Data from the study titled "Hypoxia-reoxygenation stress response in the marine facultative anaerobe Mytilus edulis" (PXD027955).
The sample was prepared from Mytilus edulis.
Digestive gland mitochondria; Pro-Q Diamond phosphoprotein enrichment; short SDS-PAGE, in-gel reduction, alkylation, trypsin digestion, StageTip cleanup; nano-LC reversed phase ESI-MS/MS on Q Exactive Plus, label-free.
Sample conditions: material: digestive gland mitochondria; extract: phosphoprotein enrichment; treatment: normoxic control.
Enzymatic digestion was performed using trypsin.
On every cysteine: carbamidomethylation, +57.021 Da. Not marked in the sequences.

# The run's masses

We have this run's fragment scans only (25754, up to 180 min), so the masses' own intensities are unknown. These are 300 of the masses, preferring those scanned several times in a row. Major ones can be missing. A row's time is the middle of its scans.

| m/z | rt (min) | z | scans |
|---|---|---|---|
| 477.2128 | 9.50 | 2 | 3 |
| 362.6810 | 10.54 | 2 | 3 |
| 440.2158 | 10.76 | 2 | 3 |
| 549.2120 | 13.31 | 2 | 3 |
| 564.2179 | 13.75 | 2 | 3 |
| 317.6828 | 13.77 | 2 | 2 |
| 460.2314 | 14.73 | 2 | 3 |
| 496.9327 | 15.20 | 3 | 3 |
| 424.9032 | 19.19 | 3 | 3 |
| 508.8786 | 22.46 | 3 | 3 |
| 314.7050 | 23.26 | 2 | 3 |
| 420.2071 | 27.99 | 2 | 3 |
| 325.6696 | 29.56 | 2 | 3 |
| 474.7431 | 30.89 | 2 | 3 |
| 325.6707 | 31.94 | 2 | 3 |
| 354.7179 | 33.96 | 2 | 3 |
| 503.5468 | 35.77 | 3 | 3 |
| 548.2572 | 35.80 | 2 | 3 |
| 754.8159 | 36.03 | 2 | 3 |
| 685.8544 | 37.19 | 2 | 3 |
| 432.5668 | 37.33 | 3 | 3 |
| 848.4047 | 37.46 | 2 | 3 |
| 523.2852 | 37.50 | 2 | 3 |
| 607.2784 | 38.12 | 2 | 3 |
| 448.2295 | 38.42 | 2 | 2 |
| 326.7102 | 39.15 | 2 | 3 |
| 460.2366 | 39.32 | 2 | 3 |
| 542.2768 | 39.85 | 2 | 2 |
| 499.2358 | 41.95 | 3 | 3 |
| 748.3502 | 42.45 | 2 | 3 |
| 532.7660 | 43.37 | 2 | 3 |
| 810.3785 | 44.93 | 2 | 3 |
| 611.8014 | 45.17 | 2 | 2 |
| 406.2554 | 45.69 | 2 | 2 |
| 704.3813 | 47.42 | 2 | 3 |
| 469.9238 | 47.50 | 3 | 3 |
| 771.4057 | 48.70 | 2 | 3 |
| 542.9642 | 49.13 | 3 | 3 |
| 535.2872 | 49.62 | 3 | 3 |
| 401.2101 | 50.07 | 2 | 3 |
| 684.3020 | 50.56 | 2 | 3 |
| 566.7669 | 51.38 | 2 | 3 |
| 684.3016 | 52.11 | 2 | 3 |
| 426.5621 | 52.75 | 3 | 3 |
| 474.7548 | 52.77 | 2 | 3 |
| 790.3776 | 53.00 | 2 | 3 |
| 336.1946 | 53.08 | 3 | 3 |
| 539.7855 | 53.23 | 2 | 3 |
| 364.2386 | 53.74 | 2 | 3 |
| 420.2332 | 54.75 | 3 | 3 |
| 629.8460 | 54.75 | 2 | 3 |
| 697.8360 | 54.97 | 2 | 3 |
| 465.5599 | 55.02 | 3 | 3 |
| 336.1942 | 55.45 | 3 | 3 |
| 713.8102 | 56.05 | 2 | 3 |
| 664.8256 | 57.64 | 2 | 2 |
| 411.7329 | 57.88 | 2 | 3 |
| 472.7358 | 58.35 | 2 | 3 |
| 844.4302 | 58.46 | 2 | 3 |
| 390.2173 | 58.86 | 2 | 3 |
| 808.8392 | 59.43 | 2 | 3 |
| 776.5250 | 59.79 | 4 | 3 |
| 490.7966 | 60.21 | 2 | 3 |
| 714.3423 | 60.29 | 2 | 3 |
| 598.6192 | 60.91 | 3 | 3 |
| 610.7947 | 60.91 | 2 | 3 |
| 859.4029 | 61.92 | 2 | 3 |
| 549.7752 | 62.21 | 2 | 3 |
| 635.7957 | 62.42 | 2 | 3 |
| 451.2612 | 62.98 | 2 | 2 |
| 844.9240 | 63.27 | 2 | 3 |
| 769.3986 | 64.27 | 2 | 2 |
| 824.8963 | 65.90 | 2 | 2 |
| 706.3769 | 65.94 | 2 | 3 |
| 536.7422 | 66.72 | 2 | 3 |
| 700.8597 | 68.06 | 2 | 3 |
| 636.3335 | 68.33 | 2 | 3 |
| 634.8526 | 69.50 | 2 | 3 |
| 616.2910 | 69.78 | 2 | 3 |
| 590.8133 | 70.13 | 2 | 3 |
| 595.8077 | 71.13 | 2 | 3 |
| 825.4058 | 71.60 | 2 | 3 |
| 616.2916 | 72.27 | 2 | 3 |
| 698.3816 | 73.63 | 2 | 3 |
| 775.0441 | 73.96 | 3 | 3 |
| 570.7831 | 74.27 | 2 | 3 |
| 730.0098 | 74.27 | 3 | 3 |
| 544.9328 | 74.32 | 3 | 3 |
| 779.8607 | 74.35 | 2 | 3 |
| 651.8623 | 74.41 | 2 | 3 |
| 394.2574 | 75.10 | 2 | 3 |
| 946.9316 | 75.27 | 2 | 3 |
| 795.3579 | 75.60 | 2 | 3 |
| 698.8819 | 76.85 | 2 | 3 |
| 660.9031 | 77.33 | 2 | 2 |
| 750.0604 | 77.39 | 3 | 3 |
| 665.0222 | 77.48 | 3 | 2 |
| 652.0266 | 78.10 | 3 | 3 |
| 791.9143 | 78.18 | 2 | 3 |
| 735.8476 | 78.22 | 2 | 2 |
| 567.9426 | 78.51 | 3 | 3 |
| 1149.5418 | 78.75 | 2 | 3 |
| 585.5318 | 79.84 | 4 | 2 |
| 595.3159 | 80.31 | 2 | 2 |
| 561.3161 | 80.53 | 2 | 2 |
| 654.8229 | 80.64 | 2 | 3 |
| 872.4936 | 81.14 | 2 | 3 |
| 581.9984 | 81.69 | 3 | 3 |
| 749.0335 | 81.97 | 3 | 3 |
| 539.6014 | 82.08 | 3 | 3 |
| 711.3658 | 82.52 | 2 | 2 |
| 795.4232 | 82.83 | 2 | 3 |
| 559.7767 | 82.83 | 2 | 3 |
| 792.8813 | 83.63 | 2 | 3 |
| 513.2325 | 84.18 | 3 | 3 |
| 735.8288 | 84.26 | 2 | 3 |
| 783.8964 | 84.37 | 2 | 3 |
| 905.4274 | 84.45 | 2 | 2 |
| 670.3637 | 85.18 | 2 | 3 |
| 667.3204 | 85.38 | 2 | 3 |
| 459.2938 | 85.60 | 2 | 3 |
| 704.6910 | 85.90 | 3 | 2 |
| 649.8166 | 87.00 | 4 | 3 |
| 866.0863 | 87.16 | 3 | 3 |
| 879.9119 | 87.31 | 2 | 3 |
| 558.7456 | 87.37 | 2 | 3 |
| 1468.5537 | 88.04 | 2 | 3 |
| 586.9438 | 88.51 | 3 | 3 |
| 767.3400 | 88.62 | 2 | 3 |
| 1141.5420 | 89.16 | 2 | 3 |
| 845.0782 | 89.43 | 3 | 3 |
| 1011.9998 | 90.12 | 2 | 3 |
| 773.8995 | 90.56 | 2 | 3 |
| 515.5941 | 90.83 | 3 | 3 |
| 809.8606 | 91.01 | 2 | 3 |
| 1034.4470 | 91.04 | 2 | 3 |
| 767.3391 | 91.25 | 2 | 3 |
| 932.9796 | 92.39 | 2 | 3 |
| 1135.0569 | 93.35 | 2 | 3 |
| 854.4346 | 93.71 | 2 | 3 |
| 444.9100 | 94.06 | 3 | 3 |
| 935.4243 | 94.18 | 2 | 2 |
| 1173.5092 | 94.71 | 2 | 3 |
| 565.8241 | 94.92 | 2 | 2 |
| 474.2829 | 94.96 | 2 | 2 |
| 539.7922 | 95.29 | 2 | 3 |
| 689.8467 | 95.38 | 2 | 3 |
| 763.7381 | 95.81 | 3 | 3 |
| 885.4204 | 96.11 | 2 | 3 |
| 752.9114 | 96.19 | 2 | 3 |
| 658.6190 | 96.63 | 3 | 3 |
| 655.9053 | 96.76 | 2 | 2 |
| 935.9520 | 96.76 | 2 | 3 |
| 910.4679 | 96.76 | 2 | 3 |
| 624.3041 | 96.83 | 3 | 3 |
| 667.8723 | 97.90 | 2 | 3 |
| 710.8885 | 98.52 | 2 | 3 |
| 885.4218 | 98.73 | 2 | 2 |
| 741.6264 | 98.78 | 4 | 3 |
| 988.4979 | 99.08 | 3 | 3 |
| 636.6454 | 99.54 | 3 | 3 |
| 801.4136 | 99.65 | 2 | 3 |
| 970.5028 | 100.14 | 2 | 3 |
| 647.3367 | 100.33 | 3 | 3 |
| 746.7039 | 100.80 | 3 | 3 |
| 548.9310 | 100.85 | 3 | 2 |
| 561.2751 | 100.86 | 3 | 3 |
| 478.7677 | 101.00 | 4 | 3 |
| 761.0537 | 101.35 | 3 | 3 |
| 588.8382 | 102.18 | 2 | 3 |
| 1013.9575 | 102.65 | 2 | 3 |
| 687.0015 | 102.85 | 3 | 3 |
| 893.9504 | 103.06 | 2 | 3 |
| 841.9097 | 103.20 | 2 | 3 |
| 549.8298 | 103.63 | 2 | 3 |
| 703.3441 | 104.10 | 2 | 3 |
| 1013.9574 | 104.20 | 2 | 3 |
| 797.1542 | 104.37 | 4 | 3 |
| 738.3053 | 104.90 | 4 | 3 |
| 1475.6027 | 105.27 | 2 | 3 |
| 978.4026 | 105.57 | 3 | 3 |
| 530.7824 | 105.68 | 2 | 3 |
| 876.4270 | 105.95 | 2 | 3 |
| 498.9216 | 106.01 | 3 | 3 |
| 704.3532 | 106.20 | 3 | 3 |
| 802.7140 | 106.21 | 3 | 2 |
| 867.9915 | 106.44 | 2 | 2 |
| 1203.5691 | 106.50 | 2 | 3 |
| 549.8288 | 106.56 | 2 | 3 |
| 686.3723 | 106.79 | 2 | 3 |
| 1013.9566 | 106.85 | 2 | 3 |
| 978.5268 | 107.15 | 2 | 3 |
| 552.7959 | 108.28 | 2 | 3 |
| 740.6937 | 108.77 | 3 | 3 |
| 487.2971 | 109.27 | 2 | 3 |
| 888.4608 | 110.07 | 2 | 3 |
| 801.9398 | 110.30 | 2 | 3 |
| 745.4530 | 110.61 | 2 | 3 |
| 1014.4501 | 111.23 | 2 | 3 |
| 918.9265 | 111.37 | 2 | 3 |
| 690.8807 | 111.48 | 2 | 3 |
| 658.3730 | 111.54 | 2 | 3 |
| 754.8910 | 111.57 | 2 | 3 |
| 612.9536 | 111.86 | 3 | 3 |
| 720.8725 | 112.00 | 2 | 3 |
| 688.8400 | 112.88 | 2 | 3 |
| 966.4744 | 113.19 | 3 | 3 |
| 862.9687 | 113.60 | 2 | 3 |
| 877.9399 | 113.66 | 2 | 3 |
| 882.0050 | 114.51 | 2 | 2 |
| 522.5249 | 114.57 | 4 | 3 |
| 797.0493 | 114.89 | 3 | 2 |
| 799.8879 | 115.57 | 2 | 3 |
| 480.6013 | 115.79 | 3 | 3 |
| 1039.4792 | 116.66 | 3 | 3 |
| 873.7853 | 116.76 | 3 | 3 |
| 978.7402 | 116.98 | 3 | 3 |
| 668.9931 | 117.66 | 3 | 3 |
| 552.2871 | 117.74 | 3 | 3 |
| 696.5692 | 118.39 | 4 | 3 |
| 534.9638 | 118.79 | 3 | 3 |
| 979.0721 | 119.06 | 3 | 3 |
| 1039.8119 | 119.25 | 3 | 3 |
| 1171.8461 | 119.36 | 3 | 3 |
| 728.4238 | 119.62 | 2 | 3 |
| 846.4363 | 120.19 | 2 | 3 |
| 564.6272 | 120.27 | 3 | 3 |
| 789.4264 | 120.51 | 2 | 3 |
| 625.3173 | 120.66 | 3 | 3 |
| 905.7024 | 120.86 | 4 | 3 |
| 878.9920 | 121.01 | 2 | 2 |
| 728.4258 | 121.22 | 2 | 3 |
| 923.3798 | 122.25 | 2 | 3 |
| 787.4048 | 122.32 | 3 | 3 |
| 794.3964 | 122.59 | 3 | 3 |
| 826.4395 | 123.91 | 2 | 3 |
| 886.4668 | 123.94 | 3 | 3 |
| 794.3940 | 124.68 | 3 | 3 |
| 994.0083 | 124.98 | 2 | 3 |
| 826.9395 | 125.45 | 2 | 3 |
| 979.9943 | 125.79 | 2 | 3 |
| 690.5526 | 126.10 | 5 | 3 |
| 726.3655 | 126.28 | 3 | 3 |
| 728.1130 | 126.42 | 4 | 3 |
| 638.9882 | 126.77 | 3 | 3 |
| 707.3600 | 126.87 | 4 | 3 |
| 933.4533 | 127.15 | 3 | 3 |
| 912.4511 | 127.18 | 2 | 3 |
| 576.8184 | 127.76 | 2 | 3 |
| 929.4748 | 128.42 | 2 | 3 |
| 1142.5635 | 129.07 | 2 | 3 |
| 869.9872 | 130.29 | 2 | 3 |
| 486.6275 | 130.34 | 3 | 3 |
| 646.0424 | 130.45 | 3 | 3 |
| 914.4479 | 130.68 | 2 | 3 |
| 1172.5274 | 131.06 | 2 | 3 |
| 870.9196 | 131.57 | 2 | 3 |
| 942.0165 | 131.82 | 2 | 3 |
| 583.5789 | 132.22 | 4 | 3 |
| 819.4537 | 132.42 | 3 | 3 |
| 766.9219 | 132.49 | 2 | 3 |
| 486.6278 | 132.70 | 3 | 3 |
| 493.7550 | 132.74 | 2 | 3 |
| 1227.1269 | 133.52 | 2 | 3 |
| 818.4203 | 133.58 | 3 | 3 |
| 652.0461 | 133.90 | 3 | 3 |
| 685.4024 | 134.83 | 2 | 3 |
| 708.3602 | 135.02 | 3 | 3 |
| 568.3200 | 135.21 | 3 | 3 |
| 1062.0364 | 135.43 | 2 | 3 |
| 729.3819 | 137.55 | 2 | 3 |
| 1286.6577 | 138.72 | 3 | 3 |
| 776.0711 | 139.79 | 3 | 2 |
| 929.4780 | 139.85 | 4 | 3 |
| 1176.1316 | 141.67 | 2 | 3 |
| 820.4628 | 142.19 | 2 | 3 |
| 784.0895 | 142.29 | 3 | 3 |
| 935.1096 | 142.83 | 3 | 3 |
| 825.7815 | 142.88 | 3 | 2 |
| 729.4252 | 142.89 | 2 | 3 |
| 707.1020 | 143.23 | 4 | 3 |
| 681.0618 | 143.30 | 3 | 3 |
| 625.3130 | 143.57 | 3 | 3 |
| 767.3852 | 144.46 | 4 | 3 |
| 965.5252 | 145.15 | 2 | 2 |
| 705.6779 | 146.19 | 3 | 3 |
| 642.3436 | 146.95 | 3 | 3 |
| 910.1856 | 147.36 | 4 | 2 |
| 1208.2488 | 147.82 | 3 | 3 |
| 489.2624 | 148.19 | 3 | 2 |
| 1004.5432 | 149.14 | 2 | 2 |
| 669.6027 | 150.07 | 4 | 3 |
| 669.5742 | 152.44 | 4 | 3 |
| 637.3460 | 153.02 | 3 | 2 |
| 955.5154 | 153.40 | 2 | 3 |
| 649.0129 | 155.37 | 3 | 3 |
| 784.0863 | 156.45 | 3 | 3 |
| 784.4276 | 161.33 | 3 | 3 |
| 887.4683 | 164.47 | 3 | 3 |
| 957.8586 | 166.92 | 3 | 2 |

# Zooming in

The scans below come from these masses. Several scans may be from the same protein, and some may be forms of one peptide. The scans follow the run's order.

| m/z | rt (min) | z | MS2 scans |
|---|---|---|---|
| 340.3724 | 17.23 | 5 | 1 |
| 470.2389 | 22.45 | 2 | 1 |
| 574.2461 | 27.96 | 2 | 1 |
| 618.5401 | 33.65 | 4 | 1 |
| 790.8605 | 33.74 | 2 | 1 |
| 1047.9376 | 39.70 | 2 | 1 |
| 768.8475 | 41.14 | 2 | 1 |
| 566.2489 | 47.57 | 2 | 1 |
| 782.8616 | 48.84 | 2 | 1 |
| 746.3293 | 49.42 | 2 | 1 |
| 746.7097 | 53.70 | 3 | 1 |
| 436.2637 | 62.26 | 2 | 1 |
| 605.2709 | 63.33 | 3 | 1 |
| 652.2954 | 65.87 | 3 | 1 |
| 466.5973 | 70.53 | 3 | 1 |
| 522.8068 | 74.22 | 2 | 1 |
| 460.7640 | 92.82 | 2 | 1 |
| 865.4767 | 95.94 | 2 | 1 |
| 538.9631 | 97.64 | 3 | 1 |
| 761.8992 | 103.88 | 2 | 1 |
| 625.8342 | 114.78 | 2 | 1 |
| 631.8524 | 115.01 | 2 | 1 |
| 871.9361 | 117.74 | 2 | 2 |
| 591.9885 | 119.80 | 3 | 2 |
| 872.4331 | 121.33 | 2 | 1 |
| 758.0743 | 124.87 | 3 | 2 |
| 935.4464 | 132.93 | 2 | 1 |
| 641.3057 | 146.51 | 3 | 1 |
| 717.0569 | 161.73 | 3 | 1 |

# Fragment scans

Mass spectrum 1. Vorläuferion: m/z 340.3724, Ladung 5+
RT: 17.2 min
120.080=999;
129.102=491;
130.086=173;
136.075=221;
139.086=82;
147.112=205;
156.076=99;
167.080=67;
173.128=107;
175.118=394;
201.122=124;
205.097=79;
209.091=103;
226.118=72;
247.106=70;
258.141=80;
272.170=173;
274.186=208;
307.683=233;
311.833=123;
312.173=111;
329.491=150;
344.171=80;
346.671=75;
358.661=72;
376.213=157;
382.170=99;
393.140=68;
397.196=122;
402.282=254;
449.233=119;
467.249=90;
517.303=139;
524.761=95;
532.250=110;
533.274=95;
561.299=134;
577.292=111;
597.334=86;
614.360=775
Proposed peptide: NKQDFNEAHPDKVR
Estimated probability: 0.90
Runners-up: NKEDFNQAHPDKVR (prob. 0.10)
More than one peptide fits the precursor and some of the fragments.
Source protein: a variant or close relative of LMAN1 (MEDL_54043, A0A8S3U7N4)
Interpreted peaks under the best match: y1+ at 175.118, y2+ at 274.186, y3+ at 402.282, y4+ at 517.303, y5+ at 614.360, y5++ at 307.683, y6++ at 376.213, y9++ at 533.274, y5-NH3+ at 597.334, y8-H2O++ at 467.249, y9-NH3++ at 524.761, b2-NH3+ at 226.118, imm(F) at 120.080

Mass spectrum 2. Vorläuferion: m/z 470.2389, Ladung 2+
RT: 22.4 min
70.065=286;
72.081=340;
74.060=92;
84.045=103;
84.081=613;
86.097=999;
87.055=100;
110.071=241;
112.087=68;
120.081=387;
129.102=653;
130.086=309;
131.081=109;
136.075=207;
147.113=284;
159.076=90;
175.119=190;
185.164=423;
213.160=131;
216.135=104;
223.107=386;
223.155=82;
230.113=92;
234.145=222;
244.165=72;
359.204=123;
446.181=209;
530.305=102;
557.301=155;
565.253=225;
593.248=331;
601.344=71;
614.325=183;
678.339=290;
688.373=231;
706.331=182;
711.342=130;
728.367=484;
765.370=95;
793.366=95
Proposed peptide: SYSAAVANR with an M+1 precursor
Estimated probability: 0.80
Runners-up: CREFLSK (prob. 0.05)
More than one peptide fits the precursor and some of the fragments.
Source protein: MTMR3_4 (MEDL_44462, A0A8S3TDW6), if the peptide is right
Interpreted peaks under the best match: y1+ at 175.119, y5+ at 530.305, y6+ at 601.344, y7+ at 688.373, a2+ at 223.107, imm(V) at 72.081, imm(N) at 87.055, imm(R-NH3) at 112.087, imm(Y) at 136.075

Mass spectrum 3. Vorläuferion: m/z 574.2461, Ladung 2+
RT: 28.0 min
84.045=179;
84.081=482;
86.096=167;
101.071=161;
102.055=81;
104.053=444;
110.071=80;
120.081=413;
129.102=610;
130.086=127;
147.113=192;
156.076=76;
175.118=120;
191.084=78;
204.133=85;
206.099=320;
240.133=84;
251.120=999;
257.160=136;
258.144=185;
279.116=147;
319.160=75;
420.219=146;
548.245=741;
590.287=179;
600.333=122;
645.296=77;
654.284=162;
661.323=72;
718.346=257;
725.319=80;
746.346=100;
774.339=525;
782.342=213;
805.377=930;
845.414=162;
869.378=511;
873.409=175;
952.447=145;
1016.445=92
Proposed peptide: MFSGASM(ox)ASSR
Estimated probability: 0.99
Source protein: Protein HID1,Mitochondrial dicarboxylate carrier,Mitochondrial dicarboxylate transporter (MEDL_43904, A0A8S3TBQ1)
Interpreted peaks: y1+ at 175.118, y4+ at 420.219, y6+ at 654.284, y7+ at 725.319, y8+ at 782.342, y9+ at 869.378, y10+ at 1016.445, b2+ at 279.116, y6-CH4SO+ at 590.287, y7-CH4SO+ at 661.323, y8-CH4SO+ at 718.346, y9-CH4SO+ at 805.377, y10-CH4SO+ at 952.447, a2+ at 251.120, imm(M) at 104.053, imm(F) at 120.081

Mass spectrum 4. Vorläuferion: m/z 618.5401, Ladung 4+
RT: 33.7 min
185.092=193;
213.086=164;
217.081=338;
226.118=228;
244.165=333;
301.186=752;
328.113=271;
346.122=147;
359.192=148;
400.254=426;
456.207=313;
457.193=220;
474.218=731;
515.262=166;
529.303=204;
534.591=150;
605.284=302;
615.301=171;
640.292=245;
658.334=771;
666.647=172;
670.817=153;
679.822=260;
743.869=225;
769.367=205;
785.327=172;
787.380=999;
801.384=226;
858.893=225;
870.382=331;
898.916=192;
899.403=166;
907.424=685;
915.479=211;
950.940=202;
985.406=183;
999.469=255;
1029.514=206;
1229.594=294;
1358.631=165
Proposed peptide: no peptide assigned

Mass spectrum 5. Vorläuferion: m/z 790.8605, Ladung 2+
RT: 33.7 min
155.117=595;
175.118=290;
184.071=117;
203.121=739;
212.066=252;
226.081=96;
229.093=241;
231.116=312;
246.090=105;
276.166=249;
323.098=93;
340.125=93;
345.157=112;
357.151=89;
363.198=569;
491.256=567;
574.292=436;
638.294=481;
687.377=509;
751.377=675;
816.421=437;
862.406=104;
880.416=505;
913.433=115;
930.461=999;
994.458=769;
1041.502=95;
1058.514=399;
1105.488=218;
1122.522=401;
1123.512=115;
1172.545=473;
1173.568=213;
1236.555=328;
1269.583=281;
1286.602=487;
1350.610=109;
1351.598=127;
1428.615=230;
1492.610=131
Proposed peptide: VMNNQNELM(ox)QSTR
Estimated probability: 0.99
Source protein: LMAN1 (MEDL_54043, A0A8S3U7N4)
Interpreted peaks: y1+ at 175.118, y2+ at 276.166, y3+ at 363.198, y4+ at 491.256, y5+ at 638.294, y6+ at 751.377, y7+ at 880.416, y8+ at 994.458, y9+ at 1122.522, y10+ at 1236.555, y11+ at 1350.610, b2+ at 231.116, b3+ at 345.157, y5-CH4SO+ at 574.292, y6-CH4SO+ at 687.377, y7-CH4SO+ at 816.421, y7-H2O+ at 862.406, y8-CH4SO+ at 930.461, y9-CH4SO+ at 1058.514, y9-NH3+ at 1105.488, y11-CH4SO+ at 1286.602, a2+ at 203.121, NN internal at 229.093, MN internal at 246.090, NNQ internal at 357.151

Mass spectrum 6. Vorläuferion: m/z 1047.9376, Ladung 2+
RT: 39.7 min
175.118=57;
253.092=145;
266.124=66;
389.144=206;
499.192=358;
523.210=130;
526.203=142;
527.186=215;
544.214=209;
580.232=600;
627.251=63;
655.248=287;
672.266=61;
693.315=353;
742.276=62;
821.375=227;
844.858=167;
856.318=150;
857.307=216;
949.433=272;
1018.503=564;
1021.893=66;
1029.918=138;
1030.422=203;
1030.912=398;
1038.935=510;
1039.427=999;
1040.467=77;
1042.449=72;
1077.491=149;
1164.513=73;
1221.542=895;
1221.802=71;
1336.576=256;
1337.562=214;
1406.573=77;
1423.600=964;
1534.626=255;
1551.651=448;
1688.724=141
Proposed peptide: QYDHQSDGSQQQIGGCMR
Estimated probability: 0.99
Source protein: LMAN1 (MEDL_54043, A0A8S3U7N4)
Interpreted peaks: y1+ at 175.118, y4+ at 523.210, y5+ at 580.232, y6+ at 693.315, y7+ at 821.375, y8+ at 949.433, y9+ at 1077.491, y10+ at 1164.513, y11+ at 1221.542, y12+ at 1336.576, y13+ at 1423.600, y14+ at 1551.651, y15+ at 1688.724, y15++ at 844.858, b4+ at 544.214, b5+ at 672.266, y13-NH3+ at 1406.573, y14-NH3+ at 1534.626, b3-H2O+ at 389.144, b4-H2O+ at 526.203, b4-NH3+ at 527.186, b5-NH3+ at 655.248, b6-NH3+ at 742.276, b7-H2O+ at 856.318, b7-NH3+ at 857.307, precursor-H2O++ at 1038.935, precursor-NH3++ at 1039.427, DH internal at 253.092, HQ internal at 266.124

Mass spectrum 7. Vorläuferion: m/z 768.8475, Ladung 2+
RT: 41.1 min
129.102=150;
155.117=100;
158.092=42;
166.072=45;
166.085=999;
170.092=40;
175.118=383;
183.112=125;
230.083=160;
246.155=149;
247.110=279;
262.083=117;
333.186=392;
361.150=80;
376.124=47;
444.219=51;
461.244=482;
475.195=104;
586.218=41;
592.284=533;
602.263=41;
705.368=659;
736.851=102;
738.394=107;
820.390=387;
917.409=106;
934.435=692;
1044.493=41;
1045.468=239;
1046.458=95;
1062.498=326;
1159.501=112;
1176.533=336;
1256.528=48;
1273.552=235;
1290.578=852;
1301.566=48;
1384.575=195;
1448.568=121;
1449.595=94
Proposed peptide: VM(ox)NNQNDLMQSAR
Estimated probability: 0.99
Source protein: a variant or close relative of LMAN1 (MEDL_54043, A0A8S3U7N4)
Interpreted peaks: y1+ at 175.118, y2+ at 246.155, y3+ at 333.186, y4+ at 461.244, y5+ at 592.284, y6+ at 705.368, y7+ at 820.390, y8+ at 934.435, y9+ at 1062.498, y10+ at 1176.533, y11+ at 1290.578, b2+ at 247.110, b3+ at 361.150, b4+ at 475.195, y1-NH3+ at 158.092, y4-NH3+ at 444.219, y8-NH3+ at 917.409, y9-H2O+ at 1044.493, y9-NH3+ at 1045.468, y10-NH3+ at 1159.501, y11-NH3+ at 1273.552, b2-CH4SO+ at 183.112, M(ox)N internal at 262.083, M(ox)NN internal at 376.124

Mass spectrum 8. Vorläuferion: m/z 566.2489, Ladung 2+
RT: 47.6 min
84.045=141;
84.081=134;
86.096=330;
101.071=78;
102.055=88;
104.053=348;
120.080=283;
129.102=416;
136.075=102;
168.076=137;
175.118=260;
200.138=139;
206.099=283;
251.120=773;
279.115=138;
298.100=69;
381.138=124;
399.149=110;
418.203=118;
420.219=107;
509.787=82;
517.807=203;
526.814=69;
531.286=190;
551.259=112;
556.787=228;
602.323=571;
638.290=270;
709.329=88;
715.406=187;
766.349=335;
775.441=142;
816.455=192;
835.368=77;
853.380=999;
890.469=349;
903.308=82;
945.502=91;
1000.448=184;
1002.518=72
Compared with scan 3, this peptide measures about 15.99 Da lighter. Shared peaks include scan 3's b2+, y1+ and y4+. Shifted by that mass: that scan's y6+ to 638.290, y7+ to 709.329, y8+ to 766.349, y9+ to 853.380, y10+ to 1000.448.
Proposed peptide: MFSGASMASSR
Estimated probability: 0.99
Source protein: Protein HID1,Mitochondrial dicarboxylate carrier,Mitochondrial dicarboxylate transporter (MEDL_43904, A0A8S3TBQ1)
Interpreted peaks: y1+ at 175.118, y4+ at 420.219, y5+ at 551.259, y6+ at 638.290, y7+ at 709.329, y8+ at 766.349, y9+ at 853.380, y10+ at 1000.448, b2+ at 279.115, y9-H2O+ at 835.368, a2+ at 251.120, imm(M) at 104.053, imm(F) at 120.080

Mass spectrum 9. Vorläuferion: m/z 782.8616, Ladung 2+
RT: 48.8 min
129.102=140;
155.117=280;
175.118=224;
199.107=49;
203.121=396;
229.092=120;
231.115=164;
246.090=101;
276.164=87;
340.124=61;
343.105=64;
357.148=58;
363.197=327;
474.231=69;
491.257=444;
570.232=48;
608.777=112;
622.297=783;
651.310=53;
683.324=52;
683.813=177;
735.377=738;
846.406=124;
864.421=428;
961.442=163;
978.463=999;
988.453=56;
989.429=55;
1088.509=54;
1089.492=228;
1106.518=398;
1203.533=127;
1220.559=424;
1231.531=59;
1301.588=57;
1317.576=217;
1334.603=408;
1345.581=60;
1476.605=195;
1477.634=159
Relative to scan 5, this peptide measures about 16.00 Da lighter. The peaks in common include scan 5's b2+, y1+, y2+, y3+ and y4+. Moved by the same mass: scan 5's y5+ to 622.297, y6+ to 735.377, y7+ to 864.421, y8+ to 978.463, y9+ to 1106.518.
Proposed peptide: VMNNQNELMQSTR
Estimated probability: 0.99
Source protein: LMAN1 (MEDL_54043, A0A8S3U7N4)
Interpreted peaks: y1+ at 175.118, y2+ at 276.164, y3+ at 363.197, y4+ at 491.257, y5+ at 622.297, y6+ at 735.377, y7+ at 864.421, y8+ at 978.463, y9+ at 1106.518, y10+ at 1220.559, y11+ at 1334.603, b2+ at 231.115, y4-NH3+ at 474.231, y7-H2O+ at 846.406, y8-NH3+ at 961.442, y9-H2O+ at 1088.509, y9-NH3+ at 1089.492, y10-NH3+ at 1203.533, y11-NH3+ at 1317.576, b5-NH3+ at 570.232, a2+ at 203.121, NN internal at 229.092, MN internal at 246.090, NNQ internal at 357.148

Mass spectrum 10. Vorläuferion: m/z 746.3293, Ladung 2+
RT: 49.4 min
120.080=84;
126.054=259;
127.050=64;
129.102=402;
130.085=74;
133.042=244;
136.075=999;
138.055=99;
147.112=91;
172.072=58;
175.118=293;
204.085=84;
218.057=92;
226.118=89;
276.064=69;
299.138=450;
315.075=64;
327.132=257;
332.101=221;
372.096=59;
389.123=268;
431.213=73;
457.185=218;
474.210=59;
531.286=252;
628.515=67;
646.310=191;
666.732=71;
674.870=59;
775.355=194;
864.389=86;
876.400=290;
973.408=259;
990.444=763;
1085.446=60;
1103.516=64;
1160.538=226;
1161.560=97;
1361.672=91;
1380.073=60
Proposed peptide: CGNGINTEDLNER
Estimated probability: 0.99
Source protein: MTMR3_4 (MEDL_44462, A0A8S3TDW6)
Interpreted peaks: y1+ at 175.118, y4+ at 531.286, y5+ at 646.310, y6+ at 775.355, y7+ at 876.400, y8+ at 990.444, y9+ at 1103.516, y10+ at 1160.538, b2+ at 218.057, b3+ at 332.101, b4+ at 389.123, y8-NH3+ at 973.408, b3-NH3+ at 315.075, b4-NH3+ at 372.096, a1+ at 133.042, GN internal at 172.072

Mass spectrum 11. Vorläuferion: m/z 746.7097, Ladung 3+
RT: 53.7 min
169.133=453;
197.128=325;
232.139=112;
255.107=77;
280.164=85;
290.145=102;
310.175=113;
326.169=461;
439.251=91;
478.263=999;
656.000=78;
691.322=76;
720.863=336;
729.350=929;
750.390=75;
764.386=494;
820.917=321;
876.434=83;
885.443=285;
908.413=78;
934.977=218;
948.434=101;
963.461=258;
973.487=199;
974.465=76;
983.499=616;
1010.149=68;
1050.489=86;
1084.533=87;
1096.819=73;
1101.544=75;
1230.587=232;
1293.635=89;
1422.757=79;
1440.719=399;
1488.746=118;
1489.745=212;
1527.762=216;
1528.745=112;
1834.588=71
Proposed peptide: GSQPVEISPIEQSHRDPAYK
Estimated probability: 0.99
Source protein: DNAI2 (MEDL_60548, A0A8S3V3F2)
Interpreted peaks: y2+ at 310.175, y4+ at 478.263, y8+ at 973.487, y9+ at 1101.544, y10+ at 1230.587, y12+ at 1440.719, y12++ at 720.863, y13+ at 1527.762, y13++ at 764.386, y14++ at 820.917, y15++ at 885.443, y16++ at 934.977, y17++ at 983.499, y17+++ at 656.000, b14+ at 1489.745, y9-NH3+ at 1084.533, y15-H2O++ at 876.434, b3-H2O+ at 255.107, PV-CO internal at 169.133, PV internal at 197.128, PVE internal at 326.169, PVEI internal at 439.251

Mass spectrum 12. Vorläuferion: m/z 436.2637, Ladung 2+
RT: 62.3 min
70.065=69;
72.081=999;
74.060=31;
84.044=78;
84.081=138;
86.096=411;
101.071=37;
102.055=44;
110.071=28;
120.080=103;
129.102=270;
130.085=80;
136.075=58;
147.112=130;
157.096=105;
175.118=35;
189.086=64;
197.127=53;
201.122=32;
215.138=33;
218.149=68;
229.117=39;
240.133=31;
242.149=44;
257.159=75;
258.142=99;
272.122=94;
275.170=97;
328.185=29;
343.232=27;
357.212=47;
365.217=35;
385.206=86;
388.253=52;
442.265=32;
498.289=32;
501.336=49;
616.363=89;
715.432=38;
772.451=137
Proposed peptide: VGVDLIQK
Estimated probability: 0.99
Source protein: Eukaryotic translation initiation factor 3 subunit F (MEDL_10729, A0A8S3QMD8)
Interpreted peaks: y1+ at 147.112, y2+ at 275.170, y3+ at 388.253, y4+ at 501.336, y5+ at 616.363, y6+ at 715.432, y7+ at 772.451, b2+ at 157.096, y1-NH3+ at 130.085, y2-H2O+ at 257.159, y2-NH3+ at 258.142, a2+ at 129.102, DL-CO internal at 201.122, DL internal at 229.117, IQ internal at 242.149, GVD internal at 272.122, VDL internal at 328.185, GVDL internal at 385.206, imm(V) at 72.081, imm(Q-NH3) at 84.044, imm(K-NH3) at 84.081, imm(L/I) at 86.096, imm(Q) at 101.071

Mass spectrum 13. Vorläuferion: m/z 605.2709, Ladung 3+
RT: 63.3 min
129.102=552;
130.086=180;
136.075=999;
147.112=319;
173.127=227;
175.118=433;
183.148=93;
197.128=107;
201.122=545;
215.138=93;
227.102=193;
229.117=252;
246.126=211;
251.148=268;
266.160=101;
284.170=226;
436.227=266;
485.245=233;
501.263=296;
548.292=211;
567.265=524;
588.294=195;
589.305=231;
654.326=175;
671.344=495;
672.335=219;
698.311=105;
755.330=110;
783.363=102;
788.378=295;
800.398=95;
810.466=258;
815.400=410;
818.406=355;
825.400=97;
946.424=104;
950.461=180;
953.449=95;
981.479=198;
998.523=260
Proposed peptide: HLANMMGEDPEGFTHK
Estimated probability: 0.99
Source protein: Small ribosomal subunit protein uS9m (MEDL_66550, A0A8S3VC88)
Interpreted peaks: y1+ at 147.112, y2+ at 284.170, y5+ at 589.305, y7+ at 815.400, b2+ at 251.148, b4+ at 436.227, b5+ at 567.265, b6+ at 698.311, b7+ at 755.330, y1-H2O+ at 129.102, y1-NH3+ at 130.086, y2-H2O+ at 266.160

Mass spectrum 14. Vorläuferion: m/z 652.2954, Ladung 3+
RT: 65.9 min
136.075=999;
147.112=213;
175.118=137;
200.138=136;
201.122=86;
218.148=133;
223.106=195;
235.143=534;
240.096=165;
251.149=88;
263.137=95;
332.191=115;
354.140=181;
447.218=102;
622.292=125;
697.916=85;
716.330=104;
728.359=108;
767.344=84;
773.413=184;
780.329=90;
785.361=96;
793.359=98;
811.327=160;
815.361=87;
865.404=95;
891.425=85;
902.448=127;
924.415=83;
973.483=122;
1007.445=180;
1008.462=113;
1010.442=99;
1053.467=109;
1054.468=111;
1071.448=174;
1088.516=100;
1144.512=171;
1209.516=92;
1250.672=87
Proposed peptide: VYEQNLHYQWM(ox)DNAK
Estimated probability: 0.99
Source protein: NADH dehydrogenase [ubiquinone] 1 beta subcomplex subunit 5, mitochondrial (MEDL_55364, A0A8S3UKI9)
Interpreted peaks: y1+ at 147.112, y2+ at 218.148, y3+ at 332.191, y4+ at 447.218, y6+ at 780.329, y8+ at 1071.448, b2+ at 263.137, y2-H2O+ at 200.138, y2-NH3+ at 201.122, y6-CH4SO+ at 716.330, y8-CH4SO+ at 1007.445, y9-CH4SO+ at 1144.512, a2+ at 235.143, LH internal at 251.149, imm(Y) at 136.075

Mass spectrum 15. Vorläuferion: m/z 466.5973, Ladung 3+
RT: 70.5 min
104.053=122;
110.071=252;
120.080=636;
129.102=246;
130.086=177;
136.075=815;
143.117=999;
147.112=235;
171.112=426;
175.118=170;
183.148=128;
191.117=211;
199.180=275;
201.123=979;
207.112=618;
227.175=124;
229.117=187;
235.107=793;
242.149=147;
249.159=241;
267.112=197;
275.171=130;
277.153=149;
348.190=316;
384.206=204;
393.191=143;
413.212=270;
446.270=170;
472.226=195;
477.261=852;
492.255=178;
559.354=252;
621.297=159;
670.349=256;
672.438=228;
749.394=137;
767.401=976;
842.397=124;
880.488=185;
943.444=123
Proposed peptide: AVAYLLPSGLHEK
Estimated probability: 0.99
Source protein: Small ribosomal subunit protein uS9m (MEDL_66550, A0A8S3VC88)
Interpreted peaks: y1+ at 147.112, y3+ at 413.212, y3++ at 207.112, y6+ at 670.349, y7+ at 767.401, y7++ at 384.206, y8+ at 880.488, b2+ at 171.112, b3+ at 242.149, y1-H2O+ at 129.102, y1-NH3+ at 130.086, y7-H2O+ at 749.394, a2+ at 143.117, LL-CO internal at 199.180, LL internal at 227.175, AY internal at 235.107, YL-CO internal at 249.159, YL internal at 277.153, AYL internal at 348.190, PSGLH internal at 492.255, PSGLHE internal at 621.297, imm(H) at 110.071, imm(Y) at 136.075

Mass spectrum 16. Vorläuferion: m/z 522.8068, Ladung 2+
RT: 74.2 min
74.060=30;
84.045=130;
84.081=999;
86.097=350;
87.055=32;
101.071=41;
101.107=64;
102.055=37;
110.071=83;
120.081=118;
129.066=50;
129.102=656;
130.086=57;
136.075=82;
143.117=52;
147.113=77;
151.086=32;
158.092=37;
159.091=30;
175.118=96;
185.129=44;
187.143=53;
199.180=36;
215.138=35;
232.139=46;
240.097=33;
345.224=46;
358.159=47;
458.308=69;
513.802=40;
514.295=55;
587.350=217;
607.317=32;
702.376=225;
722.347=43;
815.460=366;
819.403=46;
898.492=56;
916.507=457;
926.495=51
Proposed peptide: KTLDELLGR
Estimated probability: 0.99
Source protein: LMAN1 (MEDL_54043, A0A8S3U7N4)
Interpreted peaks: y1+ at 175.118, y2+ at 232.139, y3+ at 345.224, y4+ at 458.308, y5+ at 587.350, y6+ at 702.376, y7+ at 815.460, y8+ at 916.507, y1-NH3+ at 158.092, y8-H2O+ at 898.492, a1+ at 101.107, precursor-H2O++ at 513.802, precursor-NH3++ at 514.295, TL-CO internal at 187.143, TL internal at 215.138, LDE internal at 358.159, imm(T) at 74.060, imm(E-H2O) at 84.045, imm(K-NH3) at 84.081, imm(L/I) at 86.097, imm(E) at 102.055

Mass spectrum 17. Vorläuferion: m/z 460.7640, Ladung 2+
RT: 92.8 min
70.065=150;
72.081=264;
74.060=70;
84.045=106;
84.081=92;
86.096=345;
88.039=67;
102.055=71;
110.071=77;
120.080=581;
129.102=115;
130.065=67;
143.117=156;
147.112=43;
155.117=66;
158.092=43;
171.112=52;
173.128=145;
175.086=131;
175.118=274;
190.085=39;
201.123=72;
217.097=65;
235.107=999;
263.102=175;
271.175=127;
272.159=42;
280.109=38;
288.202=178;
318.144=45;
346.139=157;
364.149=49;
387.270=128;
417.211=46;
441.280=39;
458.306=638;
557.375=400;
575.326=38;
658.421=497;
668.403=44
Proposed peptide: DFTVAVLR
Estimated probability: 0.99
Source protein: PRKAR (MEDL_40463, A0A8S3T1H3)
Interpreted peaks: y1+ at 175.118, y2+ at 288.202, y3+ at 387.270, y4+ at 458.306, y5+ at 557.375, y6+ at 658.421, b2+ at 263.102, b3+ at 364.149, y1-NH3+ at 158.092, y2-NH3+ at 271.175, y4-NH3+ at 441.280, b3-H2O+ at 346.139, a1+ at 88.039, a2+ at 235.107, VA-CO internal at 143.117, VA internal at 171.112, TV-CO internal at 173.128, TV internal at 201.123, TVA internal at 272.159, imm(V) at 72.081, imm(T) at 74.060, imm(L/I) at 86.096, imm(F) at 120.080

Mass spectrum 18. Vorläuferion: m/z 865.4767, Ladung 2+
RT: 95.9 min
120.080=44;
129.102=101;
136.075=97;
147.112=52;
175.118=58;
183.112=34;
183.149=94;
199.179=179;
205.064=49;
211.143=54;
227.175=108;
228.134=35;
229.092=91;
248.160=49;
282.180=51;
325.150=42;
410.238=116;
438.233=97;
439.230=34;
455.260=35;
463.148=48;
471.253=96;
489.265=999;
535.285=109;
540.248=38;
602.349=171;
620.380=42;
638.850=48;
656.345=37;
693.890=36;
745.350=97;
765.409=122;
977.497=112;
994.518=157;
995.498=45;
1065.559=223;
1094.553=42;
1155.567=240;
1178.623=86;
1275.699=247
Proposed peptide: LLNNPLAQTYLPGSTK
Estimated probability: 0.99
Source protein: Protein HID1,Mitochondrial dicarboxylate carrier,Mitochondrial dicarboxylate transporter (MEDL_43904, A0A8S3TBQ1)
Interpreted peaks: y1+ at 147.112, y2+ at 248.160, y5+ at 489.265, y6+ at 602.349, y7+ at 765.409, y9+ at 994.518, y10+ at 1065.559, y12+ at 1275.699, b2+ at 227.175, b4+ at 455.260, y1-H2O+ at 129.102, y5-H2O+ at 471.253, y9-NH3+ at 977.497, b4-NH3+ at 438.233, b5-NH3+ at 535.285, a2+ at 199.179, PL-CO internal at 183.149, PL internal at 211.143, LN internal at 228.134, NN internal at 229.092, PLA internal at 282.180, PLAQ internal at 410.238, LNNP internal at 439.230, imm(Y) at 136.075

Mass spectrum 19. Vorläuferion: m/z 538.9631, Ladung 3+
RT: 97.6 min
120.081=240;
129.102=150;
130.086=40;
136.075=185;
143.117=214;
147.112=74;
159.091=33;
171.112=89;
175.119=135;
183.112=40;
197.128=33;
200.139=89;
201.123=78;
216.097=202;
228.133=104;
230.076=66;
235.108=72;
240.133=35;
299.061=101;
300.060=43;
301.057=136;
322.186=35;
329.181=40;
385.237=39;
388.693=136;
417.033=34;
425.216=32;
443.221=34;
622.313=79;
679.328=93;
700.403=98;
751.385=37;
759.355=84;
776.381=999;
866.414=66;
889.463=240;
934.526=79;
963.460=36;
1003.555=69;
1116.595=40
Proposed peptide: GLLNTNILPGYHFR
Estimated probability: 0.99
Source protein: ALOX5 (MEDL_18743, A0A8S3RGS5)
Interpreted peaks: y1+ at 175.119, y2+ at 322.186, y4+ at 622.313, y5+ at 679.328, y6+ at 776.381, y6++ at 388.693, y7+ at 889.463, y9+ at 1116.595, b2+ at 171.112, y6-NH3+ at 759.355, a2+ at 143.117, LN-CO internal at 200.139, NT internal at 216.097, LN internal at 228.133, LNT internal at 329.181, LNTN internal at 443.221, imm(F) at 120.081, imm(Y) at 136.075

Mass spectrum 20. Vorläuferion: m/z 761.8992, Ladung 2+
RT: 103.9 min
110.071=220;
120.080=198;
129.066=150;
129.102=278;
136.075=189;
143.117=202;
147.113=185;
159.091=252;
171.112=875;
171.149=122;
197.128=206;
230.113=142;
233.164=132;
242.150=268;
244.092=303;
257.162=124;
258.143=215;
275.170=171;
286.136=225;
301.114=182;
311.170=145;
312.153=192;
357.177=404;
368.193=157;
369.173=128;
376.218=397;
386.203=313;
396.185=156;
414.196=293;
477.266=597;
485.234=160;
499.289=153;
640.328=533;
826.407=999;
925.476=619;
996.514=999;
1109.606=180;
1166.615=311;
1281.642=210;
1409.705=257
Proposed peptide: IGADGLAVWYTTQK
Estimated probability: 0.99
Source protein: LMAN1 (MEDL_54043, A0A8S3U7N4)
Interpreted peaks: y1+ at 147.113, y2+ at 275.170, y3+ at 376.218, y4+ at 477.266, y5+ at 640.328, y6+ at 826.407, y7+ at 925.476, y8+ at 996.514, y9+ at 1109.606, y10+ at 1166.615, y11+ at 1281.642, y13+ at 1409.705, b2+ at 171.112, b3+ at 242.150, b4+ at 357.177, b5+ at 414.196, y1-H2O+ at 129.102, y2-H2O+ at 257.162, y2-NH3+ at 258.143, b5-H2O+ at 396.185, a2+ at 143.117, a5+ at 386.203, GA internal at 129.066, TQ internal at 230.113, GAD internal at 244.092, GADG internal at 301.114, imm(Y) at 136.075, imm(W) at 159.091

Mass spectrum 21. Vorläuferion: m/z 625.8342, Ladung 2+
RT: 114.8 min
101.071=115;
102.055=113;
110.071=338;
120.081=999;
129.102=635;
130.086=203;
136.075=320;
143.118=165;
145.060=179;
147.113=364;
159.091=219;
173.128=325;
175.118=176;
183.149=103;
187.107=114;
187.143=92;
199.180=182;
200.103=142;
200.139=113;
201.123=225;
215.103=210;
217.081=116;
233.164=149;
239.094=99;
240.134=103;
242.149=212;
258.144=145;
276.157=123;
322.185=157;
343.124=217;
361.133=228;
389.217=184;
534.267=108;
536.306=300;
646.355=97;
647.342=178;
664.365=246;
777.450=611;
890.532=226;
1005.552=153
Proposed peptide: SGTDIIQFLEK
Estimated probability: 0.99
Source protein: Methyltransferase FkbM domain-containing protein (MEDL_21048, A0A8S3RDQ3)
Interpreted peaks: y1+ at 147.113, y2+ at 276.157, y4+ at 536.306, y5+ at 664.365, y6+ at 777.450, y7+ at 890.532, y8+ at 1005.552, b2+ at 145.060, b4+ at 361.133, y1-H2O+ at 129.102, y1-NH3+ at 130.086, y2-H2O+ at 258.144, y5-H2O+ at 646.355, y5-NH3+ at 647.342, b4-H2O+ at 343.124, TD internal at 217.081, IQ internal at 242.149, IQF internal at 389.217, imm(Q) at 101.071, imm(E) at 102.055, imm(F) at 120.081

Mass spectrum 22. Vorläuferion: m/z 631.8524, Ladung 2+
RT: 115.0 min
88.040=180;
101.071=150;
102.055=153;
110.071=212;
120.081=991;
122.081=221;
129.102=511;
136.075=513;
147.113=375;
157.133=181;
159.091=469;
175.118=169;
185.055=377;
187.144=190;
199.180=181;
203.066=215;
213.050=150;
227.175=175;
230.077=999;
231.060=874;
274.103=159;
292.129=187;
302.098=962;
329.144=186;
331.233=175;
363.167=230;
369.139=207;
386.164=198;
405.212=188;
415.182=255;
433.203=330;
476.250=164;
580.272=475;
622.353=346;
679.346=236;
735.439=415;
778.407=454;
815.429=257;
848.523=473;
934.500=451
Proposed peptide: DDALLLYQAIK
Estimated probability: 0.99
Source protein: ALOX5 (MEDL_18743, A0A8S3RGS5)
Interpreted peaks: y1+ at 147.113, y3+ at 331.233, y5+ at 622.353, y6+ at 735.439, y7+ at 848.523, b2+ at 231.060, b3+ at 302.098, b4+ at 415.182, y1-H2O+ at 129.102, b2-H2O+ at 213.050, a1+ at 88.040, a2+ at 203.066, a3+ at 274.103, YQA internal at 363.167, LYQ internal at 405.212, LYQA internal at 476.250, imm(Q) at 101.071, imm(Y) at 136.075
Further peaks fit a co-eluting peptide: DNVGVVVFGNDK [z=2] - b2+ at 230.077, b3+ at 329.144, b4+ at 386.164, y4+ at 433.203, y5+ at 580.272, y7+ at 778.407, y9+ at 934.500

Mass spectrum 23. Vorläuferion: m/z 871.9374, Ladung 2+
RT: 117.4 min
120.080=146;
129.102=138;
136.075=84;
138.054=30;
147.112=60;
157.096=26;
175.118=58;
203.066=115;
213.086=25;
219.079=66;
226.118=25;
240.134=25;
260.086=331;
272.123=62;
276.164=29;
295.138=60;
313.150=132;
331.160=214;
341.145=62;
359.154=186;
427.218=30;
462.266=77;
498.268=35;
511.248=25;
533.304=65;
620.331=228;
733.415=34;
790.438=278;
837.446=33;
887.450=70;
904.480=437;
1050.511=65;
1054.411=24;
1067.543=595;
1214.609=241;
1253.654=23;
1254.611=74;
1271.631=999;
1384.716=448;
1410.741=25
Proposed peptide: SDGVLGFYNGLSASVTR
Estimated probability: 0.99
Source protein: Protein HID1,Mitochondrial dicarboxylate carrier,Mitochondrial dicarboxylate transporter (MEDL_43904, A0A8S3TBQ1)
Interpreted peaks: y1+ at 175.118, y2+ at 276.164, y4+ at 462.266, y5+ at 533.304, y6+ at 620.331, y7+ at 733.415, y8+ at 790.438, y9+ at 904.480, y10+ at 1067.543, y11+ at 1214.609, y12+ at 1271.631, y13+ at 1384.716, b2+ at 203.066, b3+ at 260.086, b4+ at 359.154, y9-NH3+ at 887.450, y10-NH3+ at 1050.511, y12-NH3+ at 1254.611, b4-H2O+ at 341.145, b6-H2O+ at 511.248, a4+ at 331.160, GV-CO internal at 129.102, GV internal at 157.096, DGV internal at 272.123, imm(F) at 120.080, imm(Y) at 136.075

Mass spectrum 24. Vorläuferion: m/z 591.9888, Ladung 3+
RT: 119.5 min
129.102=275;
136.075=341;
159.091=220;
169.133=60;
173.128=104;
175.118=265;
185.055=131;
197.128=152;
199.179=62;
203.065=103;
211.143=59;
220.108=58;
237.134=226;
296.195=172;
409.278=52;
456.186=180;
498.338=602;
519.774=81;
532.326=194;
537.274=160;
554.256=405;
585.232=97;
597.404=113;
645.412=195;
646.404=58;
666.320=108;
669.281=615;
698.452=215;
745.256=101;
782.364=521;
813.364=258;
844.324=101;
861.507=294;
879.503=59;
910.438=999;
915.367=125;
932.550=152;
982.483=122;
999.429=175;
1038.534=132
Proposed peptide: VHPVVLFSIIDSYER
Estimated probability: 0.99
Source protein: Eukaryotic translation initiation factor 3 subunit F (MEDL_10729, A0A8S3QMD8)
Interpreted peaks: y1+ at 175.118, y4+ at 554.256, y5+ at 669.281, y6+ at 782.364, y8+ at 982.483, b2+ at 237.134, b5+ at 532.326, b6+ at 645.412, b8+ at 879.503, b8-H2O+ at 861.507, PVV internal at 296.195, PVVL internal at 409.278, imm(Y) at 136.075

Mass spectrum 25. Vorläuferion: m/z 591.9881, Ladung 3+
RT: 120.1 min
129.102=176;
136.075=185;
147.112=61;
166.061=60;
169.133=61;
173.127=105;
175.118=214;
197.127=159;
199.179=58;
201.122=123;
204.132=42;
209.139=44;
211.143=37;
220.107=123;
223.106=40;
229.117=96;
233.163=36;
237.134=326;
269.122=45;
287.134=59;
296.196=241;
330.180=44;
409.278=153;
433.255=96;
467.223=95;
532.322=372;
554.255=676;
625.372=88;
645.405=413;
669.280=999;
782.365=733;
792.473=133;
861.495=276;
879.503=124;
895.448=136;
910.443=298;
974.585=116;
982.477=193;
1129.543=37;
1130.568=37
The same precursor as scan 24. Shared peaks include scan 24's b5+, b6+, b8+, y1+, y4+, y5+, y6+ and y8+.
Proposed peptide: VHPVVLFSIIDSYER
Estimated probability: 0.99
Source protein: Eukaryotic translation initiation factor 3 subunit F (MEDL_10729, A0A8S3QMD8)
Interpreted peaks: y1+ at 175.118, y3+ at 467.223, y4+ at 554.255, y5+ at 669.280, y6+ at 782.365, y7+ at 895.448, y8+ at 982.477, y9+ at 1129.543, b2+ at 237.134, b4+ at 433.255, b5+ at 532.322, b6+ at 645.405, b7+ at 792.473, b8+ at 879.503, y2-NH3+ at 287.134, b8-H2O+ at 861.495, b9-H2O+ at 974.585, a2+ at 209.139, PV-CO internal at 169.133, SI-CO internal at 173.127, PV internal at 197.127, SI internal at 201.122, ID internal at 229.117, PVV internal at 296.196, PVVL internal at 409.278, imm(Y) at 136.075

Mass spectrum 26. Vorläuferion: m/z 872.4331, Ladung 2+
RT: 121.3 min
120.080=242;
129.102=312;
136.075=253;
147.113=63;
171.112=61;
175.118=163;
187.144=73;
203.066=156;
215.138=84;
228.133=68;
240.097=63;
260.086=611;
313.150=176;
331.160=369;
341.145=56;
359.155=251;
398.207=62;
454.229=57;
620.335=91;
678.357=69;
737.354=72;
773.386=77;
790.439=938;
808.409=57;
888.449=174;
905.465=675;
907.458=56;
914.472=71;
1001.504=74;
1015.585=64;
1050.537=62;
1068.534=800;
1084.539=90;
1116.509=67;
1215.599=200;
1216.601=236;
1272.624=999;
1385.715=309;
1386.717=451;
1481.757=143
Against scan 23, this peptide measures about 0.99 Da heavier. The peaks in common include scan 23's b2+, b3+, b4+, y1+, y6+ and y8+. Moved by the same mass: scan 23's y9+ to 905.465, y10+ to 1068.534, y11+ to 1215.599, y12+ to 1272.624, y13+ to 1385.715.
Proposed peptide: SDGVLGFYN(deam)GLSASVTR
Estimated probability: 0.99
Source protein: Protein HID1,Mitochondrial dicarboxylate carrier,Mitochondrial dicarboxylate transporter (MEDL_43904, A0A8S3TBQ1)
Interpreted peaks: y1+ at 175.118, y6+ at 620.335, y8+ at 790.439, y9+ at 905.465, y10+ at 1068.534, y11+ at 1215.599, y12+ at 1272.624, y13+ at 1385.715, b2+ at 203.066, b3+ at 260.086, b4+ at 359.155, y9-NH3+ at 888.449, b4-H2O+ at 341.145, b5-H2O+ at 454.229, a4+ at 331.160, LG internal at 171.112, imm(F) at 120.080, imm(Y) at 136.075, y11+ isotope at 1216.601, y13+ isotope at 1386.717

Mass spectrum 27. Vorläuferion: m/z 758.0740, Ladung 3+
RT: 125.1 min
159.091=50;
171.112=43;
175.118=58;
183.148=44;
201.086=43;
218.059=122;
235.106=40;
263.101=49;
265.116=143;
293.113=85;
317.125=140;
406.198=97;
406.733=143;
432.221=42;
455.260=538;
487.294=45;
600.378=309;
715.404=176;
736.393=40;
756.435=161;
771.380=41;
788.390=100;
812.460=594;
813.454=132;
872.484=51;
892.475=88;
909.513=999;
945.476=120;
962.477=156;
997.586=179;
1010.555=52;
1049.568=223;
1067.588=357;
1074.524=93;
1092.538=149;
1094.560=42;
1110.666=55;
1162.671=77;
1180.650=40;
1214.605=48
Proposed peptide: VGVAGFAGATGGFIGTPPDLVNVR
Estimated probability: 0.90
Source protein: Protein HID1,Mitochondrial dicarboxylate carrier,Mitochondrial dicarboxylate transporter (MEDL_43904, A0A8S3TBQ1)
Interpreted peaks: y1+ at 175.118, y4+ at 487.294, y5+ at 600.378, y6+ at 715.404, y7+ at 812.460, y7++ at 406.733, y8+ at 909.513, y8++ at 455.260, y9+ at 1010.555, y10+ at 1067.588, y11+ at 1180.650, b12+ at 945.476, b13+ at 1092.538, y8-NH3+ at 892.475, y10-H2O+ at 1049.568, y11-H2O+ at 1162.671, b13-H2O+ at 1074.524, VA internal at 171.112

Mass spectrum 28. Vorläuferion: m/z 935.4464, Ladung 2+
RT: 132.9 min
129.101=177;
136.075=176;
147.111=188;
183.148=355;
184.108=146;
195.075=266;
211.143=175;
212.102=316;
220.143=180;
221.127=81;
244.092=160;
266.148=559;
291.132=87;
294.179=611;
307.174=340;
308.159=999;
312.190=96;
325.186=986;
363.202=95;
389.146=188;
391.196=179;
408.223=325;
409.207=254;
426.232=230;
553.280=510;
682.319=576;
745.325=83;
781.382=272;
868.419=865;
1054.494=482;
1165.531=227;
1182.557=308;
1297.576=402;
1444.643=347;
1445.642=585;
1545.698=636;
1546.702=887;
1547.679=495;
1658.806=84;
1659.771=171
Proposed peptide: NPITFDQWSVECVFK
Estimated probability: 0.99
Source protein: LMAN1 (MEDL_54043, A0A8S3U7N4)
Interpreted peaks: y1+ at 147.111, y2+ at 294.179, y4+ at 553.280, y5+ at 682.319, y6+ at 781.382, y7+ at 868.419, y8+ at 1054.494, y9+ at 1182.557, y10+ at 1297.576, y11+ at 1444.643, y12+ at 1545.698, b2+ at 212.102, b3+ at 325.186, b4+ at 426.232, y1-H2O+ at 129.101, y9-NH3+ at 1165.531, b2-NH3+ at 195.075, b3-H2O+ at 307.174, b3-NH3+ at 308.159, b4-H2O+ at 408.223, b4-NH3+ at 409.207, a2+ at 184.108, PI-CO internal at 183.148, PI internal at 211.143, DQ internal at 244.092, PIT internal at 312.190, VEC internal at 389.146, y11+ isotope at 1445.642, y12+ isotope at 1546.702

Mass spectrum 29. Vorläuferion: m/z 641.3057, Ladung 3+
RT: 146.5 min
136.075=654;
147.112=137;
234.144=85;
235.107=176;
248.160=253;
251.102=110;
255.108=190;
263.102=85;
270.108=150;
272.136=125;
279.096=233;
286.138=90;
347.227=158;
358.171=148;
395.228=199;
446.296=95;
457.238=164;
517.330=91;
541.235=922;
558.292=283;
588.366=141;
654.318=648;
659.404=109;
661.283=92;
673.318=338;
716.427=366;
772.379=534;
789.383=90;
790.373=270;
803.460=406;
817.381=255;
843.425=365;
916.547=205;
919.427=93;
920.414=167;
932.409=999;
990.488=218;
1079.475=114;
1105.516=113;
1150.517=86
Proposed peptide: DRPGDLYDFAVDYFTK
Estimated probability: 0.99
Source protein: PRKAR (MEDL_40463, A0A8S3T1H3)
Interpreted peaks: y1+ at 147.112, y2+ at 248.160, y3+ at 395.228, y4+ at 558.292, y5+ at 673.318, y6+ at 772.379, y7+ at 843.425, y8+ at 990.488, y9+ at 1105.516, b2+ at 272.136, b5+ at 541.235, b6+ at 654.318, b7+ at 817.381, b8+ at 932.409, b9+ at 1079.475, b10+ at 1150.517, b2-NH3+ at 255.108, a7+ at 789.383, DF-CO internal at 235.107, YD-CO internal at 251.102, DF internal at 263.102, PGD internal at 270.108, YD internal at 279.096, GDL internal at 286.138, PGDLYD internal at 661.283, imm(Y) at 136.075

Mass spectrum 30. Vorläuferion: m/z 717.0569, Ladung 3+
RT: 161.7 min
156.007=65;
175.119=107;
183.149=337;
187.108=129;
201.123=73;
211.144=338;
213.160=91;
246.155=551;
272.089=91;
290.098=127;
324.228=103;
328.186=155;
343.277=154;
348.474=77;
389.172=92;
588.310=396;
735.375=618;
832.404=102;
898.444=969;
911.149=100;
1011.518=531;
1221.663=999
Proposed peptide: SSDVLDVLVPILYFLNDAR
Estimated probability: 0.99
Source protein: Protein HID1,Mitochondrial dicarboxylate carrier,Mitochondrial dicarboxylate transporter (MEDL_43904, A0A8S3TBQ1)
Interpreted peaks: y1+ at 175.119, y2+ at 246.155, y5+ at 588.310, y6+ at 735.375, y7+ at 898.444, y8+ at 1011.518, y10+ at 1221.663, b3+ at 290.098, b4+ at 389.172, b3-H2O+ at 272.089, PI-CO internal at 183.149, PI internal at 211.144, VL internal at 213.160, PIL internal at 324.228, DVL internal at 328.186

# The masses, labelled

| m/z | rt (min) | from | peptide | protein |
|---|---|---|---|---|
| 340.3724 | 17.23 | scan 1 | NKQDFNEAHPDKVR | a variant or close relative of LMAN1 (A0A8S3U7N4) |
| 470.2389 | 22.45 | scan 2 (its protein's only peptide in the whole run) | SYSAAVANR with an M+1 precursor (uncertain) | MTMR3_4 (A0A8S3TDW6), if the peptide is right (rests on one peptide) |
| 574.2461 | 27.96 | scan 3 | MFSGASM(ox)ASSR | Protein HID1,Mitochondrial dicarboxylate carrier,Mitochondrial dicarboxylate transporter (A0A8S3TBQ1) |
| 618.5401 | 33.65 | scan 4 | unknown | - |
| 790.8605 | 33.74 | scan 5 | VMNNQNELM(ox)QSTR | LMAN1 (A0A8S3U7N4) |
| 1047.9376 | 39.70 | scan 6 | QYDHQSDGSQQQIGGCMR | LMAN1 (A0A8S3U7N4) |
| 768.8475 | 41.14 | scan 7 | VM(ox)NNQNDLMQSAR | a variant or close relative of LMAN1 (A0A8S3U7N4) |
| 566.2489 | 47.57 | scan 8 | MFSGASMASSR | Protein HID1,Mitochondrial dicarboxylate carrier,Mitochondrial dicarboxylate transporter (A0A8S3TBQ1) |
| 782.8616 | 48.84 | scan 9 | VMNNQNELMQSTR | LMAN1 (A0A8S3U7N4) |
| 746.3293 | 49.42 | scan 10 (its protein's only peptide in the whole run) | CGNGINTEDLNER | MTMR3_4 (A0A8S3TDW6) (rests on one peptide) |
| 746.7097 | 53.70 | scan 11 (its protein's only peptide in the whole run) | GSQPVEISPIEQSHRDPAYK | DNAI2 (A0A8S3V3F2) (rests on one peptide) |
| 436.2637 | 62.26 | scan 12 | VGVDLIQK | Eukaryotic translation initiation factor 3 subunit F (A0A8S3QMD8) |
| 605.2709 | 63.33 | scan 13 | HLANMMGEDPEGFTHK | Small ribosomal subunit protein uS9m (A0A8S3VC88) |
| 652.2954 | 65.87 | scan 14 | VYEQNLHYQWM(ox)DNAK | NADH dehydrogenase [ubiquinone] 1 beta subcomplex subunit 5, mitochondrial (A0A8S3UKI9) |
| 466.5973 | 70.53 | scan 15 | AVAYLLPSGLHEK | Small ribosomal subunit protein uS9m (A0A8S3VC88) |
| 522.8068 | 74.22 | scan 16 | KTLDELLGR | LMAN1 (A0A8S3U7N4) |
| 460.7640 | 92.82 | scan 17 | DFTVAVLR | PRKAR (A0A8S3T1H3) |
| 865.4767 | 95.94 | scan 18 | LLNNPLAQTYLPGSTK | Protein HID1,Mitochondrial dicarboxylate carrier,Mitochondrial dicarboxylate transporter (A0A8S3TBQ1) |
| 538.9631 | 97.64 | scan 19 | GLLNTNILPGYHFR | ALOX5 (A0A8S3RGS5) |
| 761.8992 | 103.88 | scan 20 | IGADGLAVWYTTQK | LMAN1 (A0A8S3U7N4) |
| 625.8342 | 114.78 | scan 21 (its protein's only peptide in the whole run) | SGTDIIQFLEK | Methyltransferase FkbM domain-containing protein (A0A8S3RDQ3) (rests on one peptide) |
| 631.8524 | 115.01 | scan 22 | DDALLLYQAIK | ALOX5 (A0A8S3RGS5) |
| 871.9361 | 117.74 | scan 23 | SDGVLGFYNGLSASVTR | Protein HID1,Mitochondrial dicarboxylate carrier,Mitochondrial dicarboxylate transporter (A0A8S3TBQ1) |
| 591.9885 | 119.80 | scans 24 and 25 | VHPVVLFSIIDSYER | Eukaryotic translation initiation factor 3 subunit F (A0A8S3QMD8) |
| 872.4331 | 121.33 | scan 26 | SDGVLGFYN(deam)GLSASVTR | Protein HID1,Mitochondrial dicarboxylate carrier,Mitochondrial dicarboxylate transporter (A0A8S3TBQ1) |
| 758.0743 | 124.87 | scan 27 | VGVAGFAGATGGFIGTPPDLVNVR | Protein HID1,Mitochondrial dicarboxylate carrier,Mitochondrial dicarboxylate transporter (A0A8S3TBQ1) |
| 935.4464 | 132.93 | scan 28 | NPITFDQWSVECVFK | LMAN1 (A0A8S3U7N4) |
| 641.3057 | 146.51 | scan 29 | DRPGDLYDFAVDYFTK | PRKAR (A0A8S3T1H3) |
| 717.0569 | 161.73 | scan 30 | SSDVLDVLVPILYFLNDAR | Protein HID1,Mitochondrial dicarboxylate carrier,Mitochondrial dicarboxylate transporter (A0A8S3TBQ1) |

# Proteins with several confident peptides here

- Scans 1, 5, 6, 7, 9, 16, 20 and 28: 7 peptides of LMAN1 (MEDL_54043, A0A8S3U7N4) or of its close relatives.
- Scans 3, 8, 18, 23, 26, 27 and 30: 5 peptides of Protein HID1,Mitochondrial dicarboxylate carrier,Mitochondrial dicarboxylate transporter (MEDL_43904, A0A8S3TBQ1). These scans cover residues 56-72, 104-127, 161-171, 606-621 and 650-668 of its 1084 residues.
- Scans 12, 24 and 25: 2 peptides of Eukaryotic translation initiation factor 3 subunit F (MEDL_10729, A0A8S3QMD8). These scans cover residues 9-23 and 162-169 of its 272 residues.
- Scans 13 and 15: 2 peptides of Small ribosomal subunit protein uS9m (MEDL_66550, A0A8S3VC88). These scans cover residues 97-112 and 117-129 of its 407 residues.
- Scans 17 and 29: 2 peptides of PRKAR (MEDL_40463, A0A8S3T1H3). These scans cover residues 15-38 of its 335 residues.
- Scans 19 and 22: 2 peptides of ALOX5 (MEDL_18743, A0A8S3RGS5). These scans cover residues 314-338 of its 530 residues.